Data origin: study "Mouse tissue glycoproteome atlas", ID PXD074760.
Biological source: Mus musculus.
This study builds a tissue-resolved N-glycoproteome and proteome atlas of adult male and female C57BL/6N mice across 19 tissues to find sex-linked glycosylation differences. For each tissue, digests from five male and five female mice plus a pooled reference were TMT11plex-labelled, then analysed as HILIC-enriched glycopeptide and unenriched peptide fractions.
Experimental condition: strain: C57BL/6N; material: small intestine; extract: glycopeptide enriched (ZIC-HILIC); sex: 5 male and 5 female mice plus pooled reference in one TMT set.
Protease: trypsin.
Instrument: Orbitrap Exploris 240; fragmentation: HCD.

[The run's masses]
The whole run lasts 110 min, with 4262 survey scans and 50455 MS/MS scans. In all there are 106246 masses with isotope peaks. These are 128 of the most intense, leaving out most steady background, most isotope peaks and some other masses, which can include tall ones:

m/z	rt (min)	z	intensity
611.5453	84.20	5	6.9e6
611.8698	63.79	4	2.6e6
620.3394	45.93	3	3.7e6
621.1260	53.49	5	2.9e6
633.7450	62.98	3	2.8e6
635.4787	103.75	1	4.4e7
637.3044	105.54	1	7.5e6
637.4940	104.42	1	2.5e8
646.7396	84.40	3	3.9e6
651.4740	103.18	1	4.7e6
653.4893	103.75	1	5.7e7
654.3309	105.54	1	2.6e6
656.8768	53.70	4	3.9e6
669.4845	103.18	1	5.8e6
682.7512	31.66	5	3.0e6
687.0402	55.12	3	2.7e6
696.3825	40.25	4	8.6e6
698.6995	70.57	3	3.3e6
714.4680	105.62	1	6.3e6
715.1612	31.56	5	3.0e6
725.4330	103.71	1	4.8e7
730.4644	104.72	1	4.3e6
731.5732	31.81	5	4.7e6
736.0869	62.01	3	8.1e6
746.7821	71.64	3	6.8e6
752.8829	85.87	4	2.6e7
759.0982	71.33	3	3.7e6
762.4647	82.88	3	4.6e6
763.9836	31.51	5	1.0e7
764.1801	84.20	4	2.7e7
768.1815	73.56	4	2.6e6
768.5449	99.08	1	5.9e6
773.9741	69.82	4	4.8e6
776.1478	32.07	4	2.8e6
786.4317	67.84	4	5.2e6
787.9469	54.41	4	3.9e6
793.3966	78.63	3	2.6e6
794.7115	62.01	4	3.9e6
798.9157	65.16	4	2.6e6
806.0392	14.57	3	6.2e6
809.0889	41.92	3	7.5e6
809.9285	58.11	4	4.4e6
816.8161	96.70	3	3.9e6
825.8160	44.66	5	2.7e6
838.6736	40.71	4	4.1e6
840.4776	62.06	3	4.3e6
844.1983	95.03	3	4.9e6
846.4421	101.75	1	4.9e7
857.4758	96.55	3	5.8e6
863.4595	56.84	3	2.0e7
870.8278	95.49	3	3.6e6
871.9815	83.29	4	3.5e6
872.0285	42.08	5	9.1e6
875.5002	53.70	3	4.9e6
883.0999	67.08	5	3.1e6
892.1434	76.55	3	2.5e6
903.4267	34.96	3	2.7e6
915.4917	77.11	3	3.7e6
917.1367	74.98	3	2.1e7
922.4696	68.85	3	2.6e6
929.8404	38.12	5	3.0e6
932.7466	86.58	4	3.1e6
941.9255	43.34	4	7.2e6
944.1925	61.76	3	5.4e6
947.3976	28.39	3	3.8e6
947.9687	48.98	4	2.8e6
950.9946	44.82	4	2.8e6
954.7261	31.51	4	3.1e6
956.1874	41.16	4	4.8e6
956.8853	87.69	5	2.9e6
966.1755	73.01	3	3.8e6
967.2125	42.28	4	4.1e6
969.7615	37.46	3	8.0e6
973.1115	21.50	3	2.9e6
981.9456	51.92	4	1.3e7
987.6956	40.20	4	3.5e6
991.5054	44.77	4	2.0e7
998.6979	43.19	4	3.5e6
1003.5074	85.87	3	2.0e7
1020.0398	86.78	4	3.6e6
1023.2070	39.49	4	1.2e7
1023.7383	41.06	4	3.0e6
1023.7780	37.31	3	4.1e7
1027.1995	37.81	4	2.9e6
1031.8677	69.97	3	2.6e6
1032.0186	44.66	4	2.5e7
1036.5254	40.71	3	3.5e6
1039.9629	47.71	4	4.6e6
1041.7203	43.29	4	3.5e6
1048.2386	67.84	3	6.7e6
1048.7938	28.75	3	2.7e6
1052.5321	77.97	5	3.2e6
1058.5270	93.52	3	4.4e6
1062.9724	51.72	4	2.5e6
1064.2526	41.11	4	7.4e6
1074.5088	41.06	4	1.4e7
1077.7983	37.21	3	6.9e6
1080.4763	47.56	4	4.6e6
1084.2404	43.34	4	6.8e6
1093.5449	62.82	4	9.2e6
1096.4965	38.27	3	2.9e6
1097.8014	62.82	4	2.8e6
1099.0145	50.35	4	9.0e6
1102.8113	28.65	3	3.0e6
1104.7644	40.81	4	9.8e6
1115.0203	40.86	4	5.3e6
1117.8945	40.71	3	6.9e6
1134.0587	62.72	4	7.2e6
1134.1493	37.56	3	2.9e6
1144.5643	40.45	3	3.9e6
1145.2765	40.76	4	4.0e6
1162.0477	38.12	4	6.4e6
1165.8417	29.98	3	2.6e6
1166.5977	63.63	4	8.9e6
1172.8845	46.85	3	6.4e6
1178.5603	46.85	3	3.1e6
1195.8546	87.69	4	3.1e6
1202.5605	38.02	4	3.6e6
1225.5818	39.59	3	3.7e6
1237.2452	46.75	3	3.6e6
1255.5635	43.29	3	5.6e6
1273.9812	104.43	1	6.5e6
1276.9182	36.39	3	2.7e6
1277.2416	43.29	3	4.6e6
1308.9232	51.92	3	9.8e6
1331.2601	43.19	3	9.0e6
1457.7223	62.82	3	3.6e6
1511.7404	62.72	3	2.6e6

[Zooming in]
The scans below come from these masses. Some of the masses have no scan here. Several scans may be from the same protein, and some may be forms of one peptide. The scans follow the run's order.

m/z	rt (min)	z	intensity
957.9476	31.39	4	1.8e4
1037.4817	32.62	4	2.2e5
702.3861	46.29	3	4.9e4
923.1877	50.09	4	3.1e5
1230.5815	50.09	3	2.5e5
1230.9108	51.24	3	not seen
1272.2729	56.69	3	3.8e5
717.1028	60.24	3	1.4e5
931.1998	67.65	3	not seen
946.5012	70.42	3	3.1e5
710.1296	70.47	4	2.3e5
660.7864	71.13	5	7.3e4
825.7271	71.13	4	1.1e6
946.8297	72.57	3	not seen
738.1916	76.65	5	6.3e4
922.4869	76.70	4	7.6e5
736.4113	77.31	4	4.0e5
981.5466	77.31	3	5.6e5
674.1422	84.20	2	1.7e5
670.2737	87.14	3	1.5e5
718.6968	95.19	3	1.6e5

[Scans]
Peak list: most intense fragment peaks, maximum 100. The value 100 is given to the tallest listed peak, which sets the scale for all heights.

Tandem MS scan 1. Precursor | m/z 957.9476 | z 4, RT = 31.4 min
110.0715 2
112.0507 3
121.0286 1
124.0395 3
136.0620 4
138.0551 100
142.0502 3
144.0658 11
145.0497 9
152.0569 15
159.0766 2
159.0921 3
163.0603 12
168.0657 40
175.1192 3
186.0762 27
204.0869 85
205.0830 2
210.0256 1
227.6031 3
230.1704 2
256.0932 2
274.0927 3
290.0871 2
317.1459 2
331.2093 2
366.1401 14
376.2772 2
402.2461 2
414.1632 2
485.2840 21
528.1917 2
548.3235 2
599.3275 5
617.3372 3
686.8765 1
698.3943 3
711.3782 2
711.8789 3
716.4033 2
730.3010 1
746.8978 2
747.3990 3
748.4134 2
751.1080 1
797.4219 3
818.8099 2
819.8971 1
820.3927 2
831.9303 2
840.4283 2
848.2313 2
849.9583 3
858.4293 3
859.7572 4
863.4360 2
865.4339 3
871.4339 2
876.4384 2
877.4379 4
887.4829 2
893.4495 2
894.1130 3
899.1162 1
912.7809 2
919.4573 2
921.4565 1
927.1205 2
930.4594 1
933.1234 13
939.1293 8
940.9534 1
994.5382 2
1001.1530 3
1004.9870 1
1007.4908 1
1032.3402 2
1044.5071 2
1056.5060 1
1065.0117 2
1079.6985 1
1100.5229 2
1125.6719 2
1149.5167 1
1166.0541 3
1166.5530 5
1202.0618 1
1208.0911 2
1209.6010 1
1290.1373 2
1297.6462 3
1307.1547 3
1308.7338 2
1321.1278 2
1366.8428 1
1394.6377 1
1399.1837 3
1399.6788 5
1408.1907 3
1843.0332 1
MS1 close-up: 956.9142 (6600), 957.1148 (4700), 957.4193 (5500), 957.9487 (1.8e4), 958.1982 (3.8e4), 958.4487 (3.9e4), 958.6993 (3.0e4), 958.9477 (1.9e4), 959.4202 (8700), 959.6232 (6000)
Hits: {"[+229.1629]-AK[+229.1629]QC[+57.0215]NGTATC[+57.0215]WC[+57.0215]VNTAGVR plus an N-glycan near 1216 Da; its composition is open": 0.90}
From: Epithelial cell adhesion molecule (Epcam, Q99JW5)
Peaks accounted for: 175.1192 (y1); 331.2093 (y3); 402.2461 (y4); 617.3372 (y6); 716.4033 (y7); 876.4384 (y8); 1394.6377 (y12); 485.2840 (y5-H2O); 599.3275 (y6-H2O); 698.3943 (y7-H2O); 858.4293 (y8-H2O); 1044.5071 (y9-H2O); 686.8765 (b9-H2O++); 138.0551 (ox HexNAc fragment); 144.0658 (ox HexNAc fragment); 168.0657 (ox HexNAc-2H2O); 186.0762 (ox HexNAc-H2O); 204.0869 (ox HexNAc); 366.1401 (ox HexHexNAc); 528.1917 (ox Hex2HexNAc); 871.4339 (Y0+++); 939.1293 (Y1+++); 1408.1907 (Y1++); 159.0766 (internal-GT); 159.0921 (immonium W); 230.1704 (cleaved tag)

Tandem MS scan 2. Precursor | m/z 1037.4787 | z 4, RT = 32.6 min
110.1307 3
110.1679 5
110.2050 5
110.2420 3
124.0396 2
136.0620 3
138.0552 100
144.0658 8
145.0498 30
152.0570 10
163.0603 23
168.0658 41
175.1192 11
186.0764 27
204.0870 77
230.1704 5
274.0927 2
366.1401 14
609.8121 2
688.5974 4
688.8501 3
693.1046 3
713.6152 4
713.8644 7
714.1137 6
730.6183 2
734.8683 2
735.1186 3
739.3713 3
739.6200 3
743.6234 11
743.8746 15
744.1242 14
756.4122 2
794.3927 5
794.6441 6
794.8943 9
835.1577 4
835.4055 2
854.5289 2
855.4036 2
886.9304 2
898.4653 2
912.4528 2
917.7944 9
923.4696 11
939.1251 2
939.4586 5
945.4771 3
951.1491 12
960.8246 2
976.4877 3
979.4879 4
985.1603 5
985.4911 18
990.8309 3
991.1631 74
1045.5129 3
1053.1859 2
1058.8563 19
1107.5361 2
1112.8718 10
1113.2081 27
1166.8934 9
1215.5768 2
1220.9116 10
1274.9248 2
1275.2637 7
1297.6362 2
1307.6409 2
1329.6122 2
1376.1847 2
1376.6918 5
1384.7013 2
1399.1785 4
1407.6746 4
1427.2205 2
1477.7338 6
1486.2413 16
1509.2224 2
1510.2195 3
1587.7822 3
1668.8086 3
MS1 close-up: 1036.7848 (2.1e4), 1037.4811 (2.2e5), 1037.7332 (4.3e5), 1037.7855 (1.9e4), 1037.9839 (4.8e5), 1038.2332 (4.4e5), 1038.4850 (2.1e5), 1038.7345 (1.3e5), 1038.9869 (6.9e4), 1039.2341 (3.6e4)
Hits: no peptide assigned

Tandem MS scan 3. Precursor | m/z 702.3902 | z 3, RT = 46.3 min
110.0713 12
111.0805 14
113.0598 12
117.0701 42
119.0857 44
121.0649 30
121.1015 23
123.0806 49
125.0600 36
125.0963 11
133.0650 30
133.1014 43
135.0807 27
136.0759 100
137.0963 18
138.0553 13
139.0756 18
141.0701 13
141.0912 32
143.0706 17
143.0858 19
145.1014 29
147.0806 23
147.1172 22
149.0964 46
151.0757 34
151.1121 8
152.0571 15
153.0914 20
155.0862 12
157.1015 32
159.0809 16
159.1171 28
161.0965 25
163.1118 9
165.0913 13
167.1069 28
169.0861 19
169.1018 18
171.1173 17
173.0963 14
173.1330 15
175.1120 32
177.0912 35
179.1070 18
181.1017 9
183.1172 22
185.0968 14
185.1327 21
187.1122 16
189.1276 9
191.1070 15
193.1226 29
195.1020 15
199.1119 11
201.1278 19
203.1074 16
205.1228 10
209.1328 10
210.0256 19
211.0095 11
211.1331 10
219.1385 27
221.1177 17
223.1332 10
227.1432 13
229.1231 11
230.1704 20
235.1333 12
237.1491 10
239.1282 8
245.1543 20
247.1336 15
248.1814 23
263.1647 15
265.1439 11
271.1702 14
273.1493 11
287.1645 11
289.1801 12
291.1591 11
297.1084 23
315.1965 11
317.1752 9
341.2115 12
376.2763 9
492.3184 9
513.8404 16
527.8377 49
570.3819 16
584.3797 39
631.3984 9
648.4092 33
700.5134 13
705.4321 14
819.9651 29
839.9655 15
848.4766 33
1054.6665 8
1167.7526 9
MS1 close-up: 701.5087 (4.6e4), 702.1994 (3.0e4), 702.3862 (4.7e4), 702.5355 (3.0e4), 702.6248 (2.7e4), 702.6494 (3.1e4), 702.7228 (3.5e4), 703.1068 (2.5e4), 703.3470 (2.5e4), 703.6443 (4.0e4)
Hits: {"[+229.1629]-IK[+229.1629]PEGAIQNNDGLYD": 0.99}
From: Epithelial cell adhesion molecule (Epcam, Q99JW5)
Peaks accounted for: 297.1084 (y2); 700.5134 (b2); 492.3184 (b5++); 1054.6665 (b6); 527.8377 (b6++); 1167.7526 (b7); 584.3797 (b7++); 648.4092 (b8++); 705.4321 (b9++); 819.9651 (b11++); 848.4766 (b12++); 839.9655 (b12-NH3++); 136.0759 (immonium Y); 230.1704 (cleaved tag)

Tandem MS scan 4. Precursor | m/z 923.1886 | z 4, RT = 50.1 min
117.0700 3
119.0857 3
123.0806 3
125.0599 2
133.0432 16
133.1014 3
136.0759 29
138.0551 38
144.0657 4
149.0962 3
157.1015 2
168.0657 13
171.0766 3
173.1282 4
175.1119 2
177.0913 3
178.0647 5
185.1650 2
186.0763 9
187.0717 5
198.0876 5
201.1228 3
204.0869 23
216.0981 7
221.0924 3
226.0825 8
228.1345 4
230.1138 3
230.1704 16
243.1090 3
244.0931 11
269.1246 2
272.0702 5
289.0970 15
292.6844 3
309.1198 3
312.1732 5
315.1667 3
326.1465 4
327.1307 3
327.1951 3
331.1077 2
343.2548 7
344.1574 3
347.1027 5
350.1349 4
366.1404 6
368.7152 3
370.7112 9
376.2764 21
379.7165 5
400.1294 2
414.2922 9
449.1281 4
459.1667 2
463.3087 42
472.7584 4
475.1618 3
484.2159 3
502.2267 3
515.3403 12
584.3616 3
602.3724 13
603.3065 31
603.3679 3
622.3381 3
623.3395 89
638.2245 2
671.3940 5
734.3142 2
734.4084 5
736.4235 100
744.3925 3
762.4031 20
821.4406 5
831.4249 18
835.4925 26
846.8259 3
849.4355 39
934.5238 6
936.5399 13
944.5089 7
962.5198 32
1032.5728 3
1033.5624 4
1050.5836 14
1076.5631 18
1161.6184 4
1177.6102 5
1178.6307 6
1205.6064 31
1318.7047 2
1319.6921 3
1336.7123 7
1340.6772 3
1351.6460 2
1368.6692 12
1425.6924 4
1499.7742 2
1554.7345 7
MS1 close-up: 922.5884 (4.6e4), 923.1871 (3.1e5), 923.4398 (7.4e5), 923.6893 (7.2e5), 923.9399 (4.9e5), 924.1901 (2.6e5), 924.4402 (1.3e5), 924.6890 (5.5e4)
Hits: {"[+229.1629]-LATSC[+57.0215]SLNEYGEC[+57.0215]QC[+57.0215]TSYGTQNTVIC[+57.0215]SK[+229.1629]": 0.99}
From: Epithelial cell adhesion molecule (Epcam, Q99JW5)
Peaks accounted for: 376.2764 (y1); 463.3087 (y2); 623.3395 (y3); 312.1732 (y3++); 736.4235 (y4); 368.7152 (y4++); 835.4925 (y5); 936.5399 (y6); 1050.5836 (y7); 1336.7123 (y10); 1499.7742 (y11); 343.2548 (b1); 414.2922 (b2); 515.3403 (b3); 602.3724 (b4); 762.4031 (b5); 849.4355 (b6); 962.5198 (b7); 1076.5631 (b8); 1205.6064 (b9); 1368.6692 (b10); 1425.6924 (b11); 1554.7345 (b12); 1032.5728 (y7-H2O); 1033.5624 (y7-NH3); 1161.6184 (y8-NH3); 1318.7047 (y10-H2O); 1319.6921 (y10-NH3); 584.3616 (b4-H2O); 744.3925 (b5-H2O); 831.4249 (b6-H2O); 944.5089 (b7-H2O); 1351.6460 (b10-NH3); 734.4084 (a5); 821.4406 (a6); 934.5238 (a7); 1177.6102 (a9); 1340.6772 (a10); 173.1282 (internal-SL-CO); 187.0717 (internal-GE); 198.0876 (internal-NT-H2O); 201.1228 (internal-SL); 216.0981 (internal-NT); 221.0924 (internal-YG); 226.0825 (internal-NE-H2O); 228.1345 (internal-LN); 230.1138 (internal-TQ); 243.1090 (internal-QN); 244.0931 (internal-NE); 289.0970 (internal-C[+57.0215]Q); 315.1667 (internal-SLN); 326.1465 (internal-TQN-H2O); 344.1574 (internal-TQN); 347.1027 (internal-GEC[+57.0215]); 350.1349 (internal-EYG); 449.1281 (internal-C[+57.0215]QC[+57.0215]); 475.1618 (internal-GEC[+57.0215]Q); 133.0432 (immonium C(cam)); 136.0759 (immonium Y); 230.1704 (cleaved tag)

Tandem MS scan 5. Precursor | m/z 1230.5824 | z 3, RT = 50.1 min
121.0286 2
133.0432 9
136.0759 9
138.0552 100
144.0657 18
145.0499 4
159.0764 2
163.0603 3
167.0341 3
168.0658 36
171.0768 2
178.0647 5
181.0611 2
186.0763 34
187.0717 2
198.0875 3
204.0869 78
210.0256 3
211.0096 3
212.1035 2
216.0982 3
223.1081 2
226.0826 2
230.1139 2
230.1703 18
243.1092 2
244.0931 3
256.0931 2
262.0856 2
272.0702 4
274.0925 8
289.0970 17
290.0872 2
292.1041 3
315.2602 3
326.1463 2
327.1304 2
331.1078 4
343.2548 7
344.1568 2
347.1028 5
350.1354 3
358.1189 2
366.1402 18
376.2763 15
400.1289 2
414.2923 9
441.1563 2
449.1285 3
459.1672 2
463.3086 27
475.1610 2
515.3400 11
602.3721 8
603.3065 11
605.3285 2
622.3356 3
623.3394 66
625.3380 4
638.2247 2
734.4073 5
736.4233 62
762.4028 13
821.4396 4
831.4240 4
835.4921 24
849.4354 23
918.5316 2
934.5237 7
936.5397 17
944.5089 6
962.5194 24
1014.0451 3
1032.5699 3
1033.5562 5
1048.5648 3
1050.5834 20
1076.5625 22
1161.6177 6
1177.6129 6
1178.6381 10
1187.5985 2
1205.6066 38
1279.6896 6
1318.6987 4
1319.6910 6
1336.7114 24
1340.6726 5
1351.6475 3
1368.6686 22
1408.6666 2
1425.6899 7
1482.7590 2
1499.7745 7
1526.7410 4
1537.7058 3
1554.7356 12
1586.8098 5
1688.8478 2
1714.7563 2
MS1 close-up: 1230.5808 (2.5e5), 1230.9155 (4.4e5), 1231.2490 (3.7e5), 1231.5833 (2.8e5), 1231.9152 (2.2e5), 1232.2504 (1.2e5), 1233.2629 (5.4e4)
Same neutral mass as scan 4, at another charge and at about the same time. Shared peaks include that scan's y2, y3, y4, y5, y6, y7, y10 and y11.
Hits: {"[+229.1629]-LATSC[+57.0215]SLNEYGEC[+57.0215]QC[+57.0215]TSYGTQNTVIC[+57.0215]SK[+229.1629]": 0.99}
From: Epithelial cell adhesion molecule (Epcam, Q99JW5)
Peaks accounted for: 376.2763 (y1); 463.3086 (y2); 623.3394 (y3); 736.4233 (y4); 835.4921 (y5); 936.5397 (y6); 1050.5834 (y7); 1178.6381 (y8); 1279.6896 (y9); 1336.7114 (y10); 1499.7745 (y11); 1586.8098 (y12); 343.2548 (b1); 414.2923 (b2); 515.3400 (b3); 602.3721 (b4); 762.4028 (b5); 849.4354 (b6); 962.5194 (b7); 1076.5625 (b8); 1205.6066 (b9); 1368.6686 (b10); 1425.6899 (b11); 1554.7356 (b12); 1714.7563 (b13); 605.3285 (y3-H2O); 918.5316 (y6-H2O); 1032.5699 (y7-H2O); 1033.5562 (y7-NH3); 1161.6177 (y8-NH3); 1318.6987 (y10-H2O); 1319.6910 (y10-NH3); 1482.7590 (y11-NH3); 831.4240 (b6-H2O); 944.5089 (b7-H2O); 1187.5985 (b9-H2O); 1351.6475 (b10-NH3); 1408.6666 (b11-NH3); 1537.7058 (b12-NH3); 315.2602 (a1); 734.4073 (a5); 821.4396 (a6); 934.5237 (a7); 1048.5648 (a8); 1177.6129 (a9); 1340.6726 (a10); 1526.7410 (a12); 159.0764 (internal-GT); 187.0717 (internal-GE); 198.0875 (internal-NT-H2O); 212.1035 (internal-TQ-H2O); 216.0982 (internal-NT); 226.0826 (internal-NE-H2O); 230.1139 (internal-TQ); 243.1092 (internal-QN); 244.0931 (internal-NE); 262.0856 (internal-C[+57.0215]T); 289.0970 (internal-C[+57.0215]Q); 326.1463 (internal-TQN-H2O); 344.1568 (internal-TQN); 347.1028 (internal-GEC[+57.0215]); 350.1354 (internal-EYG); 449.1285 (internal-C[+57.0215]QC[+57.0215]); 475.1610 (internal-GEC[+57.0215]Q); 133.0432 (immonium C(cam)); 136.0759 (immonium Y); 230.1703 (cleaved tag)

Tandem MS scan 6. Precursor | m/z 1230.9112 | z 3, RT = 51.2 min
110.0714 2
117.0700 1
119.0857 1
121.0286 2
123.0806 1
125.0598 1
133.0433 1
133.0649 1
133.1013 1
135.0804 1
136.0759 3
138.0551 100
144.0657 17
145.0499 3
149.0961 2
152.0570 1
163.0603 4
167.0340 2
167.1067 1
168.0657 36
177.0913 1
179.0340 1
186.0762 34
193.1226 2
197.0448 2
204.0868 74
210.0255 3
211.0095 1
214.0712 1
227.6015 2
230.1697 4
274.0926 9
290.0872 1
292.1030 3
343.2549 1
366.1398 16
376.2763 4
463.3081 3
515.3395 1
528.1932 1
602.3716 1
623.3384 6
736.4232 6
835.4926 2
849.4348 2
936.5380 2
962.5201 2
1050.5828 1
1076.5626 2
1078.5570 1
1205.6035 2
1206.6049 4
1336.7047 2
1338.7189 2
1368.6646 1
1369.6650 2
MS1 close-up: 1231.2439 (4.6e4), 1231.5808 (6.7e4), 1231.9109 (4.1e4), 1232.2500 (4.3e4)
Hits: {"[+229.1629]-LATSC[+57.0215]SLNEYGEC[+57.0215]QC[+57.0215]TSYGTQNTVIC[+57.0215]SK[+229.1629] selected as M+1": 0.80, "[+229.1629]-LATSC[+57.0215]SLNEYGEC[+57.0215]Q[+0.9840]C[+57.0215]TSYGTQNTVIC[+57.0215]SK[+229.1629]": 0.05}
From: Epithelial cell adhesion molecule (Epcam, Q99JW5)
Peaks accounted for (top candidate): 376.2763 (y1); 463.3081 (y2); 623.3384 (y3); 736.4232 (y4); 835.4926 (y5); 936.5380 (y6); 1050.5828 (y7); 1336.7047 (y10); 343.2549 (b1); 515.3395 (b3); 602.3716 (b4); 849.4348 (b6); 962.5201 (b7); 1076.5626 (b8); 1205.6035 (b9); 1368.6646 (b10); 133.0433 (immonium C(cam)); 136.0759 (immonium Y); 230.1697 (cleaved tag); 1206.6049 (b9 M+1); 1369.6650 (b10 M+1)

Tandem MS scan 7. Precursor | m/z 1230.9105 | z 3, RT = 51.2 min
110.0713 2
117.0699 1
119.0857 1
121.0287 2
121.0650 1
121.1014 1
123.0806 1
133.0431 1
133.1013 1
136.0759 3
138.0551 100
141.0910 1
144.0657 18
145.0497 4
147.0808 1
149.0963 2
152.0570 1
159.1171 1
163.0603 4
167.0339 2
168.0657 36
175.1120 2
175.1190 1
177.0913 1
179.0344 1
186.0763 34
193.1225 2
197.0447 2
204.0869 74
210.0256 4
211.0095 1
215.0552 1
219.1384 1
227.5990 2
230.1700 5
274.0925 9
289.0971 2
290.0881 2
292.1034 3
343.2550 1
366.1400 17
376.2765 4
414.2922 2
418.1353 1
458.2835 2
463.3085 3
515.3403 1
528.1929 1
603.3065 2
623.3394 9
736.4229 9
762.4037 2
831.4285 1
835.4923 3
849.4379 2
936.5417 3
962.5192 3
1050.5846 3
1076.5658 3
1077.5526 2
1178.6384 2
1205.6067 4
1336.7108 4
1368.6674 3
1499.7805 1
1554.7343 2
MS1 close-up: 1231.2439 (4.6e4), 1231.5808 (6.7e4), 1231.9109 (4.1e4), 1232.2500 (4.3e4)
Hits: {"[+229.1629]-LATSC[+57.0215]SLNEYGEC[+57.0215]QC[+57.0215]TSYGTQNTVIC[+57.0215]SK[+229.1629] selected as M+1": 0.90, "[+229.1629]-LATSC[+57.0215]SLNEYGEC[+57.0215]Q[+0.9840]C[+57.0215]TSYGTQNTVIC[+57.0215]SK[+229.1629]": 0.10}
From: Epithelial cell adhesion molecule (Epcam, Q99JW5)
Peaks accounted for (top candidate): 376.2765 (y1); 463.3085 (y2); 623.3394 (y3); 736.4229 (y4); 835.4923 (y5); 936.5417 (y6); 1050.5846 (y7); 1178.6384 (y8); 1336.7108 (y10); 1499.7805 (y11); 343.2550 (b1); 414.2922 (b2); 515.3403 (b3); 762.4037 (b5); 849.4379 (b6); 962.5192 (b7); 1076.5658 (b8); 1205.6067 (b9); 1368.6674 (b10); 1554.7343 (b12); 831.4285 (b6-H2O); 133.0431 (immonium C(cam)); 136.0759 (immonium Y); 230.1700 (cleaved tag)

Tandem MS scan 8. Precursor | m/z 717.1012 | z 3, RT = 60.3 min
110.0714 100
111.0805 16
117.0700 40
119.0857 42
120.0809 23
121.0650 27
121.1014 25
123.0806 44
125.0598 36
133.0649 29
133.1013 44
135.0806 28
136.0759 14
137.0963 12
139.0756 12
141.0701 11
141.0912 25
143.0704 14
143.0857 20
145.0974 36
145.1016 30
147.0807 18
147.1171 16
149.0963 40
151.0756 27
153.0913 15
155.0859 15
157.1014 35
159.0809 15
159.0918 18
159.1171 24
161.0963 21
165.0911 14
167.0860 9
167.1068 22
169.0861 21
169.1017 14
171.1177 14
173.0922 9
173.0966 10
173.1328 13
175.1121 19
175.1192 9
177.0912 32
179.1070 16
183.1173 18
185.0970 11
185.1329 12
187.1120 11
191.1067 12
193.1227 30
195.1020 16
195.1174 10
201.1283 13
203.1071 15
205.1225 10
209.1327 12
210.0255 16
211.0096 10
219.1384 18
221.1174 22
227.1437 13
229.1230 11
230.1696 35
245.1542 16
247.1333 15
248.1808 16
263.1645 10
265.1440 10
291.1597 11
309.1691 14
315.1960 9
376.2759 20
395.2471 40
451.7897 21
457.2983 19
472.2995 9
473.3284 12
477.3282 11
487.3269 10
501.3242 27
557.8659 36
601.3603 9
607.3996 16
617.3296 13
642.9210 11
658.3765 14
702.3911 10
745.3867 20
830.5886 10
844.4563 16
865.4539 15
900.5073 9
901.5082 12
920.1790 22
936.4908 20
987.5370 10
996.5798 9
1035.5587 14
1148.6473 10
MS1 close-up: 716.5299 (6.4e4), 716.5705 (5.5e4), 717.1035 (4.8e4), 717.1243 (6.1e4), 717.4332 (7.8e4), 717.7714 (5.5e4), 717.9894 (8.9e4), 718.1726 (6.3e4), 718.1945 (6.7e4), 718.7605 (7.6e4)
Hits: {"[+229.1629]-SK[+229.1629]DIVLVAYGALGTQR": 0.90}
From: Aldo-keto reductase family 1 member C13 (Akr1c13, Q8VC28)
Peaks accounted for: 175.1192 (y1); 702.3911 (y7); 865.4539 (y8); 936.4908 (y9); 1035.5587 (y10); 1148.6473 (y11); 395.2471 (b3++); 451.7897 (b4++); 501.3242 (b5++); 557.8659 (b6++); 607.3996 (b7++); 642.9210 (b8++); 136.0759 (immonium Y); 230.1696 (cleaved tag)

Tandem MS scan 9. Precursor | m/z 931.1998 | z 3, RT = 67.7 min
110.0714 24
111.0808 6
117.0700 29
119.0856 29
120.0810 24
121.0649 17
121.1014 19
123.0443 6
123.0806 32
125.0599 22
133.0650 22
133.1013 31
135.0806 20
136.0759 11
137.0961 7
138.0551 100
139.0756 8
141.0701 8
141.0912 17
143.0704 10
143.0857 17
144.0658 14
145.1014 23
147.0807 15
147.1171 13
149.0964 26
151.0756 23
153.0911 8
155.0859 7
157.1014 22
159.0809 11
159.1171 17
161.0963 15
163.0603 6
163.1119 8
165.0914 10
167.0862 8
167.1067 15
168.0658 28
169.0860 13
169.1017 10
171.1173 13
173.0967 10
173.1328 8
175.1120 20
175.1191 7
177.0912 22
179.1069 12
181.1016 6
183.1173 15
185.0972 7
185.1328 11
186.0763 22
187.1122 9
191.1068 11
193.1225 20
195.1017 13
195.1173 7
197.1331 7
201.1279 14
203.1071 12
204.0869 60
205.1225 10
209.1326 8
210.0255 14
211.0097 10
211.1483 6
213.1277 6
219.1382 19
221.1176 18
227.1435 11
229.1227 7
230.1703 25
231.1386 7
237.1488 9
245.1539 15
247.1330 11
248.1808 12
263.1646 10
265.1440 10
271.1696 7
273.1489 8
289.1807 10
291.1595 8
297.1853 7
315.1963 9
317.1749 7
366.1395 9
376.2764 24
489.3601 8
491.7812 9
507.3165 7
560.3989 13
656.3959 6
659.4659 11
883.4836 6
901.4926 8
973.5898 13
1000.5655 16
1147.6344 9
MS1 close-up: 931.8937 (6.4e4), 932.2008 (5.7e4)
Hits: {"[+229.1629]-IGQGASGTVFTATDVALGQEVAIK[+229.1629]": 0.90}
From: Serine/threonine-protein kinase PAK 2 (Pak2, Q8CIN4)
Peaks accounted for: 376.2764 (y1); 489.3601 (y2); 560.3989 (y3); 659.4659 (y4); 973.5898 (y7); 656.3959 (b5); 901.4926 (b8); 1000.5655 (b9); 1147.6344 (b10); 883.4836 (b8-H2O); 120.0810 (immonium F); 230.1703 (cleaved tag)

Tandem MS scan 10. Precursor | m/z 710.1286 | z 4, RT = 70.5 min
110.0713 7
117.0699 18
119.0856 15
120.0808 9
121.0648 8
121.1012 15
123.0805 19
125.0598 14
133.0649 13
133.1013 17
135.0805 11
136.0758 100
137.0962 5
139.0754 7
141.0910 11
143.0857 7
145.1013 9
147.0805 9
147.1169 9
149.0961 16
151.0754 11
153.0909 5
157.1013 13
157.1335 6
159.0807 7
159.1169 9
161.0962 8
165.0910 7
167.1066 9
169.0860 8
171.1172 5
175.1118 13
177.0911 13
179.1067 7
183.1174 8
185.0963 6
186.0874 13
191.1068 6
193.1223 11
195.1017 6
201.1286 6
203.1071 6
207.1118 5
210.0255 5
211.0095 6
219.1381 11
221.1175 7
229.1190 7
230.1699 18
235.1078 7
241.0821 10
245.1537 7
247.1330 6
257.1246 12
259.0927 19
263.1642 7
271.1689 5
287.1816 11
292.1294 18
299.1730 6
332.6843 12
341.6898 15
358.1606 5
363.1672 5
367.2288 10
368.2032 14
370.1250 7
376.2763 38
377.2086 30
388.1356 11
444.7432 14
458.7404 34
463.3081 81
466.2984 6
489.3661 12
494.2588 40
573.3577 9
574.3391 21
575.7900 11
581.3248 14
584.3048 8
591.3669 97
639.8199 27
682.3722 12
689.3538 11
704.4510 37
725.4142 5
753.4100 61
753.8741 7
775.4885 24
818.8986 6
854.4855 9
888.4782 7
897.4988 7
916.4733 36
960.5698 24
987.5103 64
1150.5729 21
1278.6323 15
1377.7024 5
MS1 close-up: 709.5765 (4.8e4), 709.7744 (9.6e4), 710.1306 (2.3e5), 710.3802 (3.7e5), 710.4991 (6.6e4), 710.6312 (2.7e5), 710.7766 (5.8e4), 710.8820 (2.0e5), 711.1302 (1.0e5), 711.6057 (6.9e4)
Hits: {"[+229.1629]-HVDTAYAYQVEEEIGQAIQSK[+229.1629]": 0.99}
From: Aldo-keto reductase family 1 member C13 (Akr1c13, Q8VC28)
Peaks accounted for: 376.2763 (y1); 463.3081 (y2); 591.3669 (y3); 704.4510 (y4); 775.4885 (y5); 960.5698 (y7); 367.2288 (b1); 466.2984 (b2); 581.3248 (b3); 682.3722 (b4); 341.6898 (b4++); 753.4100 (b5); 377.2086 (b5++); 916.4733 (b6); 458.7404 (b6++); 987.5103 (b7); 494.2588 (b7++); 1150.5729 (b8); 575.7900 (b8++); 1278.6323 (b9); 639.8199 (b9++); 1377.7024 (b10); 689.3538 (b10++); 753.8741 (b11++); 573.3577 (y3-H2O); 574.3391 (y3-NH3); 287.1816 (y3-H2O++); 332.6843 (b4-H2O++); 368.2032 (b5-H2O++); 725.4142 (a5); 888.4782 (a6); 186.0874 (internal-GQ); 207.1118 (internal-AY-CO); 229.1190 (internal-VE); 235.1078 (internal-AY); 241.0821 (internal-EE-H2O); 257.1246 (internal-GQA); 259.0927 (internal-EE); 292.1294 (internal-YQ); 299.1730 (internal-IGQ); 358.1606 (internal-VEE); 363.1672 (internal-AYQ); 370.1250 (internal-EEE-H2O); 388.1356 (internal-EEE); 110.0713 (immonium H); 136.0758 (immonium Y); 230.1699 (cleaved tag)

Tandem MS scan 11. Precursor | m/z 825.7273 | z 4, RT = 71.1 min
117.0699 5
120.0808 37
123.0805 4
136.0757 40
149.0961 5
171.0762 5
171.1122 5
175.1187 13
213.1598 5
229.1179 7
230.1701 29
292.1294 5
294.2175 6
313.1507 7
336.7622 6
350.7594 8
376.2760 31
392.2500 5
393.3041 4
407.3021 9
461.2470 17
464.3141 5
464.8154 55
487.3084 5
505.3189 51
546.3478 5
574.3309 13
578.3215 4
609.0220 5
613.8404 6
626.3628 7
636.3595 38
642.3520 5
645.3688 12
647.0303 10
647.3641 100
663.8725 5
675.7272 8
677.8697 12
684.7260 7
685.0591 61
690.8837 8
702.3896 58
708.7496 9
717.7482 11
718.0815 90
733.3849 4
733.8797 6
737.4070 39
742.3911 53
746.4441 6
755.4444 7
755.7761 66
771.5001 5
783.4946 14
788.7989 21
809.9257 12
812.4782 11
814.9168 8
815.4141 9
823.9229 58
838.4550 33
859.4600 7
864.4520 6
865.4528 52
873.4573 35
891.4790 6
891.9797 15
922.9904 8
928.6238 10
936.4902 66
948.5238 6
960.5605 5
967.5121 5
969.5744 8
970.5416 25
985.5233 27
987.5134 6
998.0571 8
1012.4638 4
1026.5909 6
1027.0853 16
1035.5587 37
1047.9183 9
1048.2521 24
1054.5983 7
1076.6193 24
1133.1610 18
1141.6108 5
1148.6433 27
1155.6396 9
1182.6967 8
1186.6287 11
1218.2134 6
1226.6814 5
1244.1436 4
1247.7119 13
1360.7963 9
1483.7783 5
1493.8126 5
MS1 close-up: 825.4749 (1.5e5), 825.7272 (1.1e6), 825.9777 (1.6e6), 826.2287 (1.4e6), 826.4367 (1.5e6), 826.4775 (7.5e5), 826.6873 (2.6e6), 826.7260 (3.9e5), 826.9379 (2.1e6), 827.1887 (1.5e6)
Relative to scan 8, the neutral mass is about 1150.60 Da heavier. The peaks in common include scan 8's y1, y7, y8, y9, y10 and y11. Moved by the same mass, divided by the ion's charge: that scan's b3++ to 970.5416 (b10++ here), b4++ to 1027.0853 (b11++ here), b5++ to 1076.6193 (b12++ here), b6++ to 1133.1610 (b13++ here), b7++ to 1182.6967 (b14++ here).
Hits: {"[+229.1629]-K[+229.1629]LLDYC[+57.0215]ESK[+229.1629]DIVLVAYGALGTQR": 0.99}
From: Aldo-keto reductase family 1 member C13 (Akr1c13, Q8VC28)
Peaks accounted for: 175.1187 (y1); 461.2470 (y4); 574.3309 (y5); 645.3688 (y6); 702.3896 (y7); 865.4528 (y8); 936.4902 (y9); 1035.5587 (y10); 1148.6433 (y11); 1247.7119 (y12); 1360.7963 (y13); 960.5605 (y16++); 1186.6287 (y19++); 1244.1436 (y20++); 294.2175 (b1++); 350.7594 (b2++); 407.3021 (b3++); 928.6238 (b4); 464.8154 (b4++); 546.3478 (b5++); 626.3628 (b6++); 690.8837 (b7++); 609.0220 (b9+++); 970.5416 (b10++); 647.3641 (b10+++); 1027.0853 (b11++); 685.0591 (b11+++); 1076.6193 (b12++); 718.0815 (b12+++); 1133.1610 (b13++); 755.7761 (b13+++); 1182.6967 (b14++); 788.7989 (b14+++); 1218.2134 (b15++); 812.4782 (b15+++); 171.1122 (internal-VA); 213.1598 (internal-IV); 229.1179 (internal-LD); 292.1294 (internal-AYG); 136.0757 (immonium Y); 230.1701 (cleaved tag)

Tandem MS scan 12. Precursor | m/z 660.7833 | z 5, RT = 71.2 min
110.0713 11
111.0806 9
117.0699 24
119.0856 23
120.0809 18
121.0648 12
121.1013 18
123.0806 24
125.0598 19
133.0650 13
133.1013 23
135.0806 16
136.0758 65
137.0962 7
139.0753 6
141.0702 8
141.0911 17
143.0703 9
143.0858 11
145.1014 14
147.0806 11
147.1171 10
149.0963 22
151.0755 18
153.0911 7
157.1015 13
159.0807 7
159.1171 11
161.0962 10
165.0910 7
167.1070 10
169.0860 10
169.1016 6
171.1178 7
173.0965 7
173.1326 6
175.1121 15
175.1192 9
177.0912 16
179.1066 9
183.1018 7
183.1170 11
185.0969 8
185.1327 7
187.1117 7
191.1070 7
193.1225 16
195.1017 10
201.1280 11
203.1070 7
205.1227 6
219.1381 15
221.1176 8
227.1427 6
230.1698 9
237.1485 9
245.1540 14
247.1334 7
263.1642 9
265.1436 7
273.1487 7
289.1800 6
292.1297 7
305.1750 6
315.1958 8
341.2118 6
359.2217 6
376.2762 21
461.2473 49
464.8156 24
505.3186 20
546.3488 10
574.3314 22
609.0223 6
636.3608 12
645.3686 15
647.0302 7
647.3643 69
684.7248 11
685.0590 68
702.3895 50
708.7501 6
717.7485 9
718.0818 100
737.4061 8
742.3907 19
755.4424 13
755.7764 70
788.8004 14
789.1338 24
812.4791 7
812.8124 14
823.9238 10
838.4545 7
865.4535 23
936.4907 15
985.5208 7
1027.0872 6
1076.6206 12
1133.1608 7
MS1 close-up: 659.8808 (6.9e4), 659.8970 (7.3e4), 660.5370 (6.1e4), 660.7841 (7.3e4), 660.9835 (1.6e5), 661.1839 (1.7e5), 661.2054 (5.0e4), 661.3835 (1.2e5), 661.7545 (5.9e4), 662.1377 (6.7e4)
The same neutral mass as scan 11, in a different charge state and at about the same time. Shared peaks include that scan's b15+++, y1, y4, y5, y6, y7, y8 and y9.
Hits: {"[+229.1629]-K[+229.1629]LLDYC[+57.0215]ESK[+229.1629]DIVLVAYGALGTQR": 0.99}
From: Aldo-keto reductase family 1 member C13 (Akr1c13, Q8VC28)
Peaks accounted for: 175.1192 (y1); 461.2473 (y4); 574.3314 (y5); 645.3686 (y6); 702.3895 (y7); 865.4535 (y8); 936.4907 (y9); 464.8156 (b4++); 546.3488 (b5++); 609.0223 (b9+++); 647.3643 (b10+++); 1027.0872 (b11++); 685.0590 (b11+++); 1076.6206 (b12++); 718.0818 (b12+++); 1133.1608 (b13++); 755.7764 (b13+++); 788.8004 (b14+++); 812.4791 (b15+++); 292.1297 (internal-AYG); 136.0758 (immonium Y); 230.1698 (cleaved tag); 789.1338 (b14+++ M+1); 812.8124 (b15+++ M+1)

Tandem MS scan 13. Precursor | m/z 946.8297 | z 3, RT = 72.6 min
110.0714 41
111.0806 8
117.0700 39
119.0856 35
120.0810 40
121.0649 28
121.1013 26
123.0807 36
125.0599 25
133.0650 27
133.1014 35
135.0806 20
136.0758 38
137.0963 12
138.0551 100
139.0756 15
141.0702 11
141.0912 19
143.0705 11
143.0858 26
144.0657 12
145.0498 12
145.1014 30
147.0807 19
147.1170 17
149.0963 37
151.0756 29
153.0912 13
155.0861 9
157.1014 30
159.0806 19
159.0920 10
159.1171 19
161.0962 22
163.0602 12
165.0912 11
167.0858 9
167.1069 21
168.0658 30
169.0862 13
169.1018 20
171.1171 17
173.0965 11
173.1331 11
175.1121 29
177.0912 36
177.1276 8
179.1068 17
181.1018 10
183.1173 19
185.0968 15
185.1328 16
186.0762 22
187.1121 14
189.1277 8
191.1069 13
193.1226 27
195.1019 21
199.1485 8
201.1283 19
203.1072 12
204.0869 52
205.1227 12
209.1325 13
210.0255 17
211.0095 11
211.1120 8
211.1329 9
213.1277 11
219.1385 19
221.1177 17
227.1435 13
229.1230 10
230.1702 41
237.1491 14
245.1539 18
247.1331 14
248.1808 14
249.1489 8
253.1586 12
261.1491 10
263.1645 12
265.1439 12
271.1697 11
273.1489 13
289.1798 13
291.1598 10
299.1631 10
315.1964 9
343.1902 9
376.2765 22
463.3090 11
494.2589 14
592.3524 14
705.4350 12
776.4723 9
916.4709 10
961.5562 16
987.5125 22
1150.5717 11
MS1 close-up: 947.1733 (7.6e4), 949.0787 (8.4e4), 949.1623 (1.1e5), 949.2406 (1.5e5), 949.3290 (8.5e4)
Against scan 10, the neutral mass is about 0.98 Da heavier. Recurring here: that scan's b6, b7, b7++, b8, y1 and y2. Shifted by that mass: that scan's y3 to 592.3524, y4 to 705.4350, y5 to 776.4723, y7 to 961.5562.
Hits: {"[+229.1629]-HVDTAYAYQVEEEIGQAIQ[+0.9840]SK[+229.1629]": 0.80, "something unlisted": 0.20}
From: Aldo-keto reductase family 1 member C13 (Akr1c13, Q8VC28), if the peptide is right
Peaks accounted for: 376.2765 (y1); 463.3090 (y2); 592.3524 (y3); 705.4350 (y4); 776.4723 (y5); 961.5562 (y7); 916.4709 (b6); 987.5125 (b7); 494.2589 (b7++); 1150.5717 (b8); 110.0714 (immonium H); 136.0758 (immonium Y); 230.1702 (cleaved tag)

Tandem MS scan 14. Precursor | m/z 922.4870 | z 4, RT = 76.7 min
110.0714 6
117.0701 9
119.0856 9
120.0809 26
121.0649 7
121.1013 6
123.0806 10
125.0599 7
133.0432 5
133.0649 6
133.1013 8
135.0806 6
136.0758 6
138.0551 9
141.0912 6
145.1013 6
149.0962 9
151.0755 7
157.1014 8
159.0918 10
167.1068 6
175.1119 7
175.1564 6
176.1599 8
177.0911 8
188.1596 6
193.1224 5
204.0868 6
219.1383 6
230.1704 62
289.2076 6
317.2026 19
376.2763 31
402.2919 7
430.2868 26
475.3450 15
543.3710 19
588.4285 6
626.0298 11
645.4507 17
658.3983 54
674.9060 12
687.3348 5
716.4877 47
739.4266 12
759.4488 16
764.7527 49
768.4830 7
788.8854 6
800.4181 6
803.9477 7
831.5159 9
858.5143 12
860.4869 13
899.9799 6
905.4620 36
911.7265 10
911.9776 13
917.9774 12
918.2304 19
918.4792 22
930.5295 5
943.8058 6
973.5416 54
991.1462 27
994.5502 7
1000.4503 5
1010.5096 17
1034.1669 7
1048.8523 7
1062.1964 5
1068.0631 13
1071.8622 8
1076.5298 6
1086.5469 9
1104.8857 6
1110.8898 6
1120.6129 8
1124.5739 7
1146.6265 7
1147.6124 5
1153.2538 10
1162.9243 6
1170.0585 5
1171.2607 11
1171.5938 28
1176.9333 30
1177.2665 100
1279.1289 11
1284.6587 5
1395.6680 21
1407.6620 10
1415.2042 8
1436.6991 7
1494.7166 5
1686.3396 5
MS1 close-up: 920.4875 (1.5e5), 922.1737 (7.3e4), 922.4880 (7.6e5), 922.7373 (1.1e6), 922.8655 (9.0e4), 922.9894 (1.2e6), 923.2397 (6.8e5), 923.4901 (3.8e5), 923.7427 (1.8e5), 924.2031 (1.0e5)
Hits: {"[+229.1629]-SLLDTVDFC[+57.0215]DTWERLEEC[+57.0215]K[+229.1629]DAGLVK[+229.1629]": 0.99}
From: Aldo-keto reductase family 1 member C13 (Akr1c13, Q8VC28)
Peaks accounted for: 376.2763 (y1); 475.3450 (y2); 588.4285 (y3); 645.4507 (y4); 716.4877 (y5); 831.5159 (y6); 674.9060 (y8++); 739.4266 (y9++); 803.9477 (y10++); 860.4869 (y11++); 626.0298 (y12+++); 1146.6265 (y15++); 764.7527 (y15+++); 905.4620 (y18+++); 1415.2042 (y19++); 943.8058 (y19+++); 1010.5096 (y21+++); 1048.8523 (y22+++); 1086.5469 (y23+++); 317.2026 (b1); 430.2868 (b2); 543.3710 (b3); 658.3983 (b4); 759.4488 (b5); 858.5143 (b6); 973.5416 (b7); 1120.6129 (b8); 1395.6680 (b10); 1170.0585 (b17++); 991.1462 (b20+++); 994.5502 (y13-NH3++); 289.2076 (a1); 402.2919 (a2); 917.9774 (p-H2O++++); 918.2304 (p-NH3++++); 120.0809 (immonium F); 133.0432 (immonium C(cam)); 159.0918 (immonium W); 230.1704 (cleaved tag); 918.4792 (p-NH3++++ M+1)

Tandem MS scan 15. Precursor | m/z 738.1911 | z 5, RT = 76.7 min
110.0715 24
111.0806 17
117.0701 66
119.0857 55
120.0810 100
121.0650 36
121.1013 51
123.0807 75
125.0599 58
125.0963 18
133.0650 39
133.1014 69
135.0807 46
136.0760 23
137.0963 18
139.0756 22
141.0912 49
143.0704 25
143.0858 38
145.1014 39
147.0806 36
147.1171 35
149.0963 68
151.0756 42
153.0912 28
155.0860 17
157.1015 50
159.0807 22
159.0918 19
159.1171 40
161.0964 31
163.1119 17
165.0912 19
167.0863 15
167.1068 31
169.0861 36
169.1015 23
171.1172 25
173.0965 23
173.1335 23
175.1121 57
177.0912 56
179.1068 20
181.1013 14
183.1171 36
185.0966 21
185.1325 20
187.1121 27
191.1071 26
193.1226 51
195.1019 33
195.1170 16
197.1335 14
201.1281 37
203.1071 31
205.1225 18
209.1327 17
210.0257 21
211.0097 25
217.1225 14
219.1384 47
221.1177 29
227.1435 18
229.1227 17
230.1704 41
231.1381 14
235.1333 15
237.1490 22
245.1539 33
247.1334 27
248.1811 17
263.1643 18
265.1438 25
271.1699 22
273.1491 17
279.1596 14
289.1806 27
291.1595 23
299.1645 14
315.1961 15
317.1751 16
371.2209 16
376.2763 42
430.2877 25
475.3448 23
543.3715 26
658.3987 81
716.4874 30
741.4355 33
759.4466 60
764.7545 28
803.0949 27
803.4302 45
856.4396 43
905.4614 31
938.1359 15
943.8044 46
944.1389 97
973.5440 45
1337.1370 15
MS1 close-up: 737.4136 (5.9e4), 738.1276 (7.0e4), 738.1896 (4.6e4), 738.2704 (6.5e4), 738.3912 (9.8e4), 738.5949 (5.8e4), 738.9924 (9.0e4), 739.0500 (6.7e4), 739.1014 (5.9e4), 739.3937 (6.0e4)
The same neutral mass as scan 14, at another charge and at about the same time. The peaks in common include scan 14's b5, b7, y1, y2, y5, y15+++, y18+++ and y19+++.
Hits: {"[+229.1629]-SLLDTVDFC[+57.0215]DTWERLEEC[+57.0215]K[+229.1629]DAGLVK[+229.1629]": 0.99}
From: Aldo-keto reductase family 1 member C13 (Akr1c13, Q8VC28)
Peaks accounted for: 376.2763 (y1); 475.3448 (y2); 716.4874 (y5); 764.7545 (y15+++); 803.0949 (y16+++); 856.4396 (y17+++); 905.4614 (y18+++); 943.8044 (y19+++); 430.2877 (b2); 543.3715 (b3); 658.3987 (b4); 759.4466 (b5); 973.5440 (b7); 741.4355 (b5-H2O); 120.0810 (immonium F); 159.0918 (immonium W); 230.1704 (cleaved tag); 803.4302 (y16+++ M+1); 944.1389 (y19+++ M+1)

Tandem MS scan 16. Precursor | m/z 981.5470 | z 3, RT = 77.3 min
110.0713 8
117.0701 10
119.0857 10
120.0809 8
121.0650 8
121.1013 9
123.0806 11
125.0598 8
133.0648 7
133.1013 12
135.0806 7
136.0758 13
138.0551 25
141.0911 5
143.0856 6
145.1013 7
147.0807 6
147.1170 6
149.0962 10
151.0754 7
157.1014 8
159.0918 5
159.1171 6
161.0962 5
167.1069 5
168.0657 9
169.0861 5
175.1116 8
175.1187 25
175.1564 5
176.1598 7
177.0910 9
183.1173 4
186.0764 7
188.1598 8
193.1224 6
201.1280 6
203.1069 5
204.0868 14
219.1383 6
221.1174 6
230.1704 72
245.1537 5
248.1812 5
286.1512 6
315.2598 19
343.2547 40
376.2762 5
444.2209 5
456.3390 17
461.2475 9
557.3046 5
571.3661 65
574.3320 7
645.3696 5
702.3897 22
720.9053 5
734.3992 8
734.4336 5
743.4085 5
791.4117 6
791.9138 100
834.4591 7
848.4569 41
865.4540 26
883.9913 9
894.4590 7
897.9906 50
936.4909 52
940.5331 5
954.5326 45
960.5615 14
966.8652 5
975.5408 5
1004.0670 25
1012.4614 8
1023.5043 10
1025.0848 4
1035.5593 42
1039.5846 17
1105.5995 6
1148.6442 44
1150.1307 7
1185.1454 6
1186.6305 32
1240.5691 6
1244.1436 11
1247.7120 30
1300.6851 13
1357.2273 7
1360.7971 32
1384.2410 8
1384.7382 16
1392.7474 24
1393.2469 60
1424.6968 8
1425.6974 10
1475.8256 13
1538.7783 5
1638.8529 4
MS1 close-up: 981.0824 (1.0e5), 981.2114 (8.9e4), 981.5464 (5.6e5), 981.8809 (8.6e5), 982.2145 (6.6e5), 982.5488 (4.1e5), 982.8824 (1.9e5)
Compared with scan 11, this peptide measures about 357.26 Da lighter. The peaks in common include that scan's y9, y10, y11, y12, y13, y16++, y19++ and y20++. Moved by the same mass, divided by the ion's charge: scan 11's b4 to 571.3661 (b3 here), b10++ to 791.9138 (b9++ here), b11++ to 848.4569 (b10++ here), b12++ to 897.9906 (b11++ here), b13++ to 954.5326 (b12++ here).
Hits: {"[+229.1629]-LLDYC[+57.0215]ESK[+229.1629]DIVLVAYGALGTQR": 0.99}
From: Aldo-keto reductase family 1 member C13 (Akr1c13, Q8VC28)
Peaks accounted for: 175.1187 (y1); 461.2475 (y4); 574.3320 (y5); 645.3696 (y6); 702.3897 (y7); 865.4540 (y8); 936.4909 (y9); 1035.5593 (y10); 1148.6442 (y11); 1247.7120 (y12); 1360.7971 (y13); 1475.8256 (y14); 960.5615 (y16++); 1025.0848 (y17++); 1186.6305 (y19++); 1244.1436 (y20++); 1300.6851 (y21++); 343.2547 (b1); 456.3390 (b2); 571.3661 (b3); 734.4336 (b4); 894.4590 (b5); 1023.5043 (b6); 734.3992 (b8++); 791.9138 (b9++); 848.4569 (b10++); 897.9906 (b11++); 954.5326 (b12++); 1004.0670 (b13++); 1039.5846 (b14++); 1185.1454 (b17++); 286.1512 (y2-NH3); 444.2209 (y4-NH3); 557.3046 (y5-NH3); 315.2598 (a1); 975.5408 (p-H2O+++); 136.0758 (immonium Y); 230.1704 (cleaved tag)

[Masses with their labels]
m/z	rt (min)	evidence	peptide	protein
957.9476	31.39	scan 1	[+229.1629]-AK[+229.1629]QC[+57.0215]NGTATC[+57.0215]WC[+57.0215]VNTAGVR, glycosylated (about 1216 Da of glycan, composition uncertain)	Epcam
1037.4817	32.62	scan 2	unlabelled	-
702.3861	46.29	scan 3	[+229.1629]-IK[+229.1629]PEGAIQNNDGLYD	Epcam
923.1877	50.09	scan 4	[+229.1629]-LATSC[+57.0215]SLNEYGEC[+57.0215]QC[+57.0215]TSYGTQNTVIC[+57.0215]SK[+229.1629]	Epcam
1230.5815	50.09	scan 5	[+229.1629]-LATSC[+57.0215]SLNEYGEC[+57.0215]QC[+57.0215]TSYGTQNTVIC[+57.0215]SK[+229.1629]	Epcam
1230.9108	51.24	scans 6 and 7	[+229.1629]-LATSC[+57.0215]SLNEYGEC[+57.0215]QC[+57.0215]TSYGTQNTVIC[+57.0215]SK[+229.1629] selected as M+1	Epcam
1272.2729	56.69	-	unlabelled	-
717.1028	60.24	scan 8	[+229.1629]-SK[+229.1629]DIVLVAYGALGTQR	Akr1c13
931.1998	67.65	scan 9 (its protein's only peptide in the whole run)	[+229.1629]-IGQGASGTVFTATDVALGQEVAIK[+229.1629]	Pak2 (rests on one peptide)
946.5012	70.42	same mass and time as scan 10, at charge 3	[+229.1629]-HVDTAYAYQVEEEIGQAIQSK[+229.1629]	Akr1c13
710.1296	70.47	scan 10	[+229.1629]-HVDTAYAYQVEEEIGQAIQSK[+229.1629]	Akr1c13
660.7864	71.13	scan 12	[+229.1629]-K[+229.1629]LLDYC[+57.0215]ESK[+229.1629]DIVLVAYGALGTQR	Akr1c13
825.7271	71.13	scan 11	[+229.1629]-K[+229.1629]LLDYC[+57.0215]ESK[+229.1629]DIVLVAYGALGTQR	Akr1c13
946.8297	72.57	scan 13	[+229.1629]-HVDTAYAYQVEEEIGQAIQ[+0.9840]SK[+229.1629] (uncertain)	Akr1c13, if the peptide is right
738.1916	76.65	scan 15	[+229.1629]-SLLDTVDFC[+57.0215]DTWERLEEC[+57.0215]K[+229.1629]DAGLVK[+229.1629]	Akr1c13
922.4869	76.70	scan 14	[+229.1629]-SLLDTVDFC[+57.0215]DTWERLEEC[+57.0215]K[+229.1629]DAGLVK[+229.1629]	Akr1c13
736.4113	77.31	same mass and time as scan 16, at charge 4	[+229.1629]-LLDYC[+57.0215]ESK[+229.1629]DIVLVAYGALGTQR	Akr1c13
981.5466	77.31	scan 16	[+229.1629]-LLDYC[+57.0215]ESK[+229.1629]DIVLVAYGALGTQR	Akr1c13
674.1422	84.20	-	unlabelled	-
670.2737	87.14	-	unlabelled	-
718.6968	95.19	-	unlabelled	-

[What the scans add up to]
- Scans 1, 3, 4, 5, 6 and 7: 3 peptides of Epithelial cell adhesion molecule (Epcam, Q99JW5). These scans cover residues 34-61, 82-96 and 107-125 of its 315 residues.
- Scans 8, 10, 11, 12, 14, 15 and 16: 5 peptides of Aldo-keto reductase family 1 member C13 (Akr1c13, Q8VC28). These scans cover residues 48-68, 137-161 and 201-223 of its 323 residues. Scan 13 may belong here too.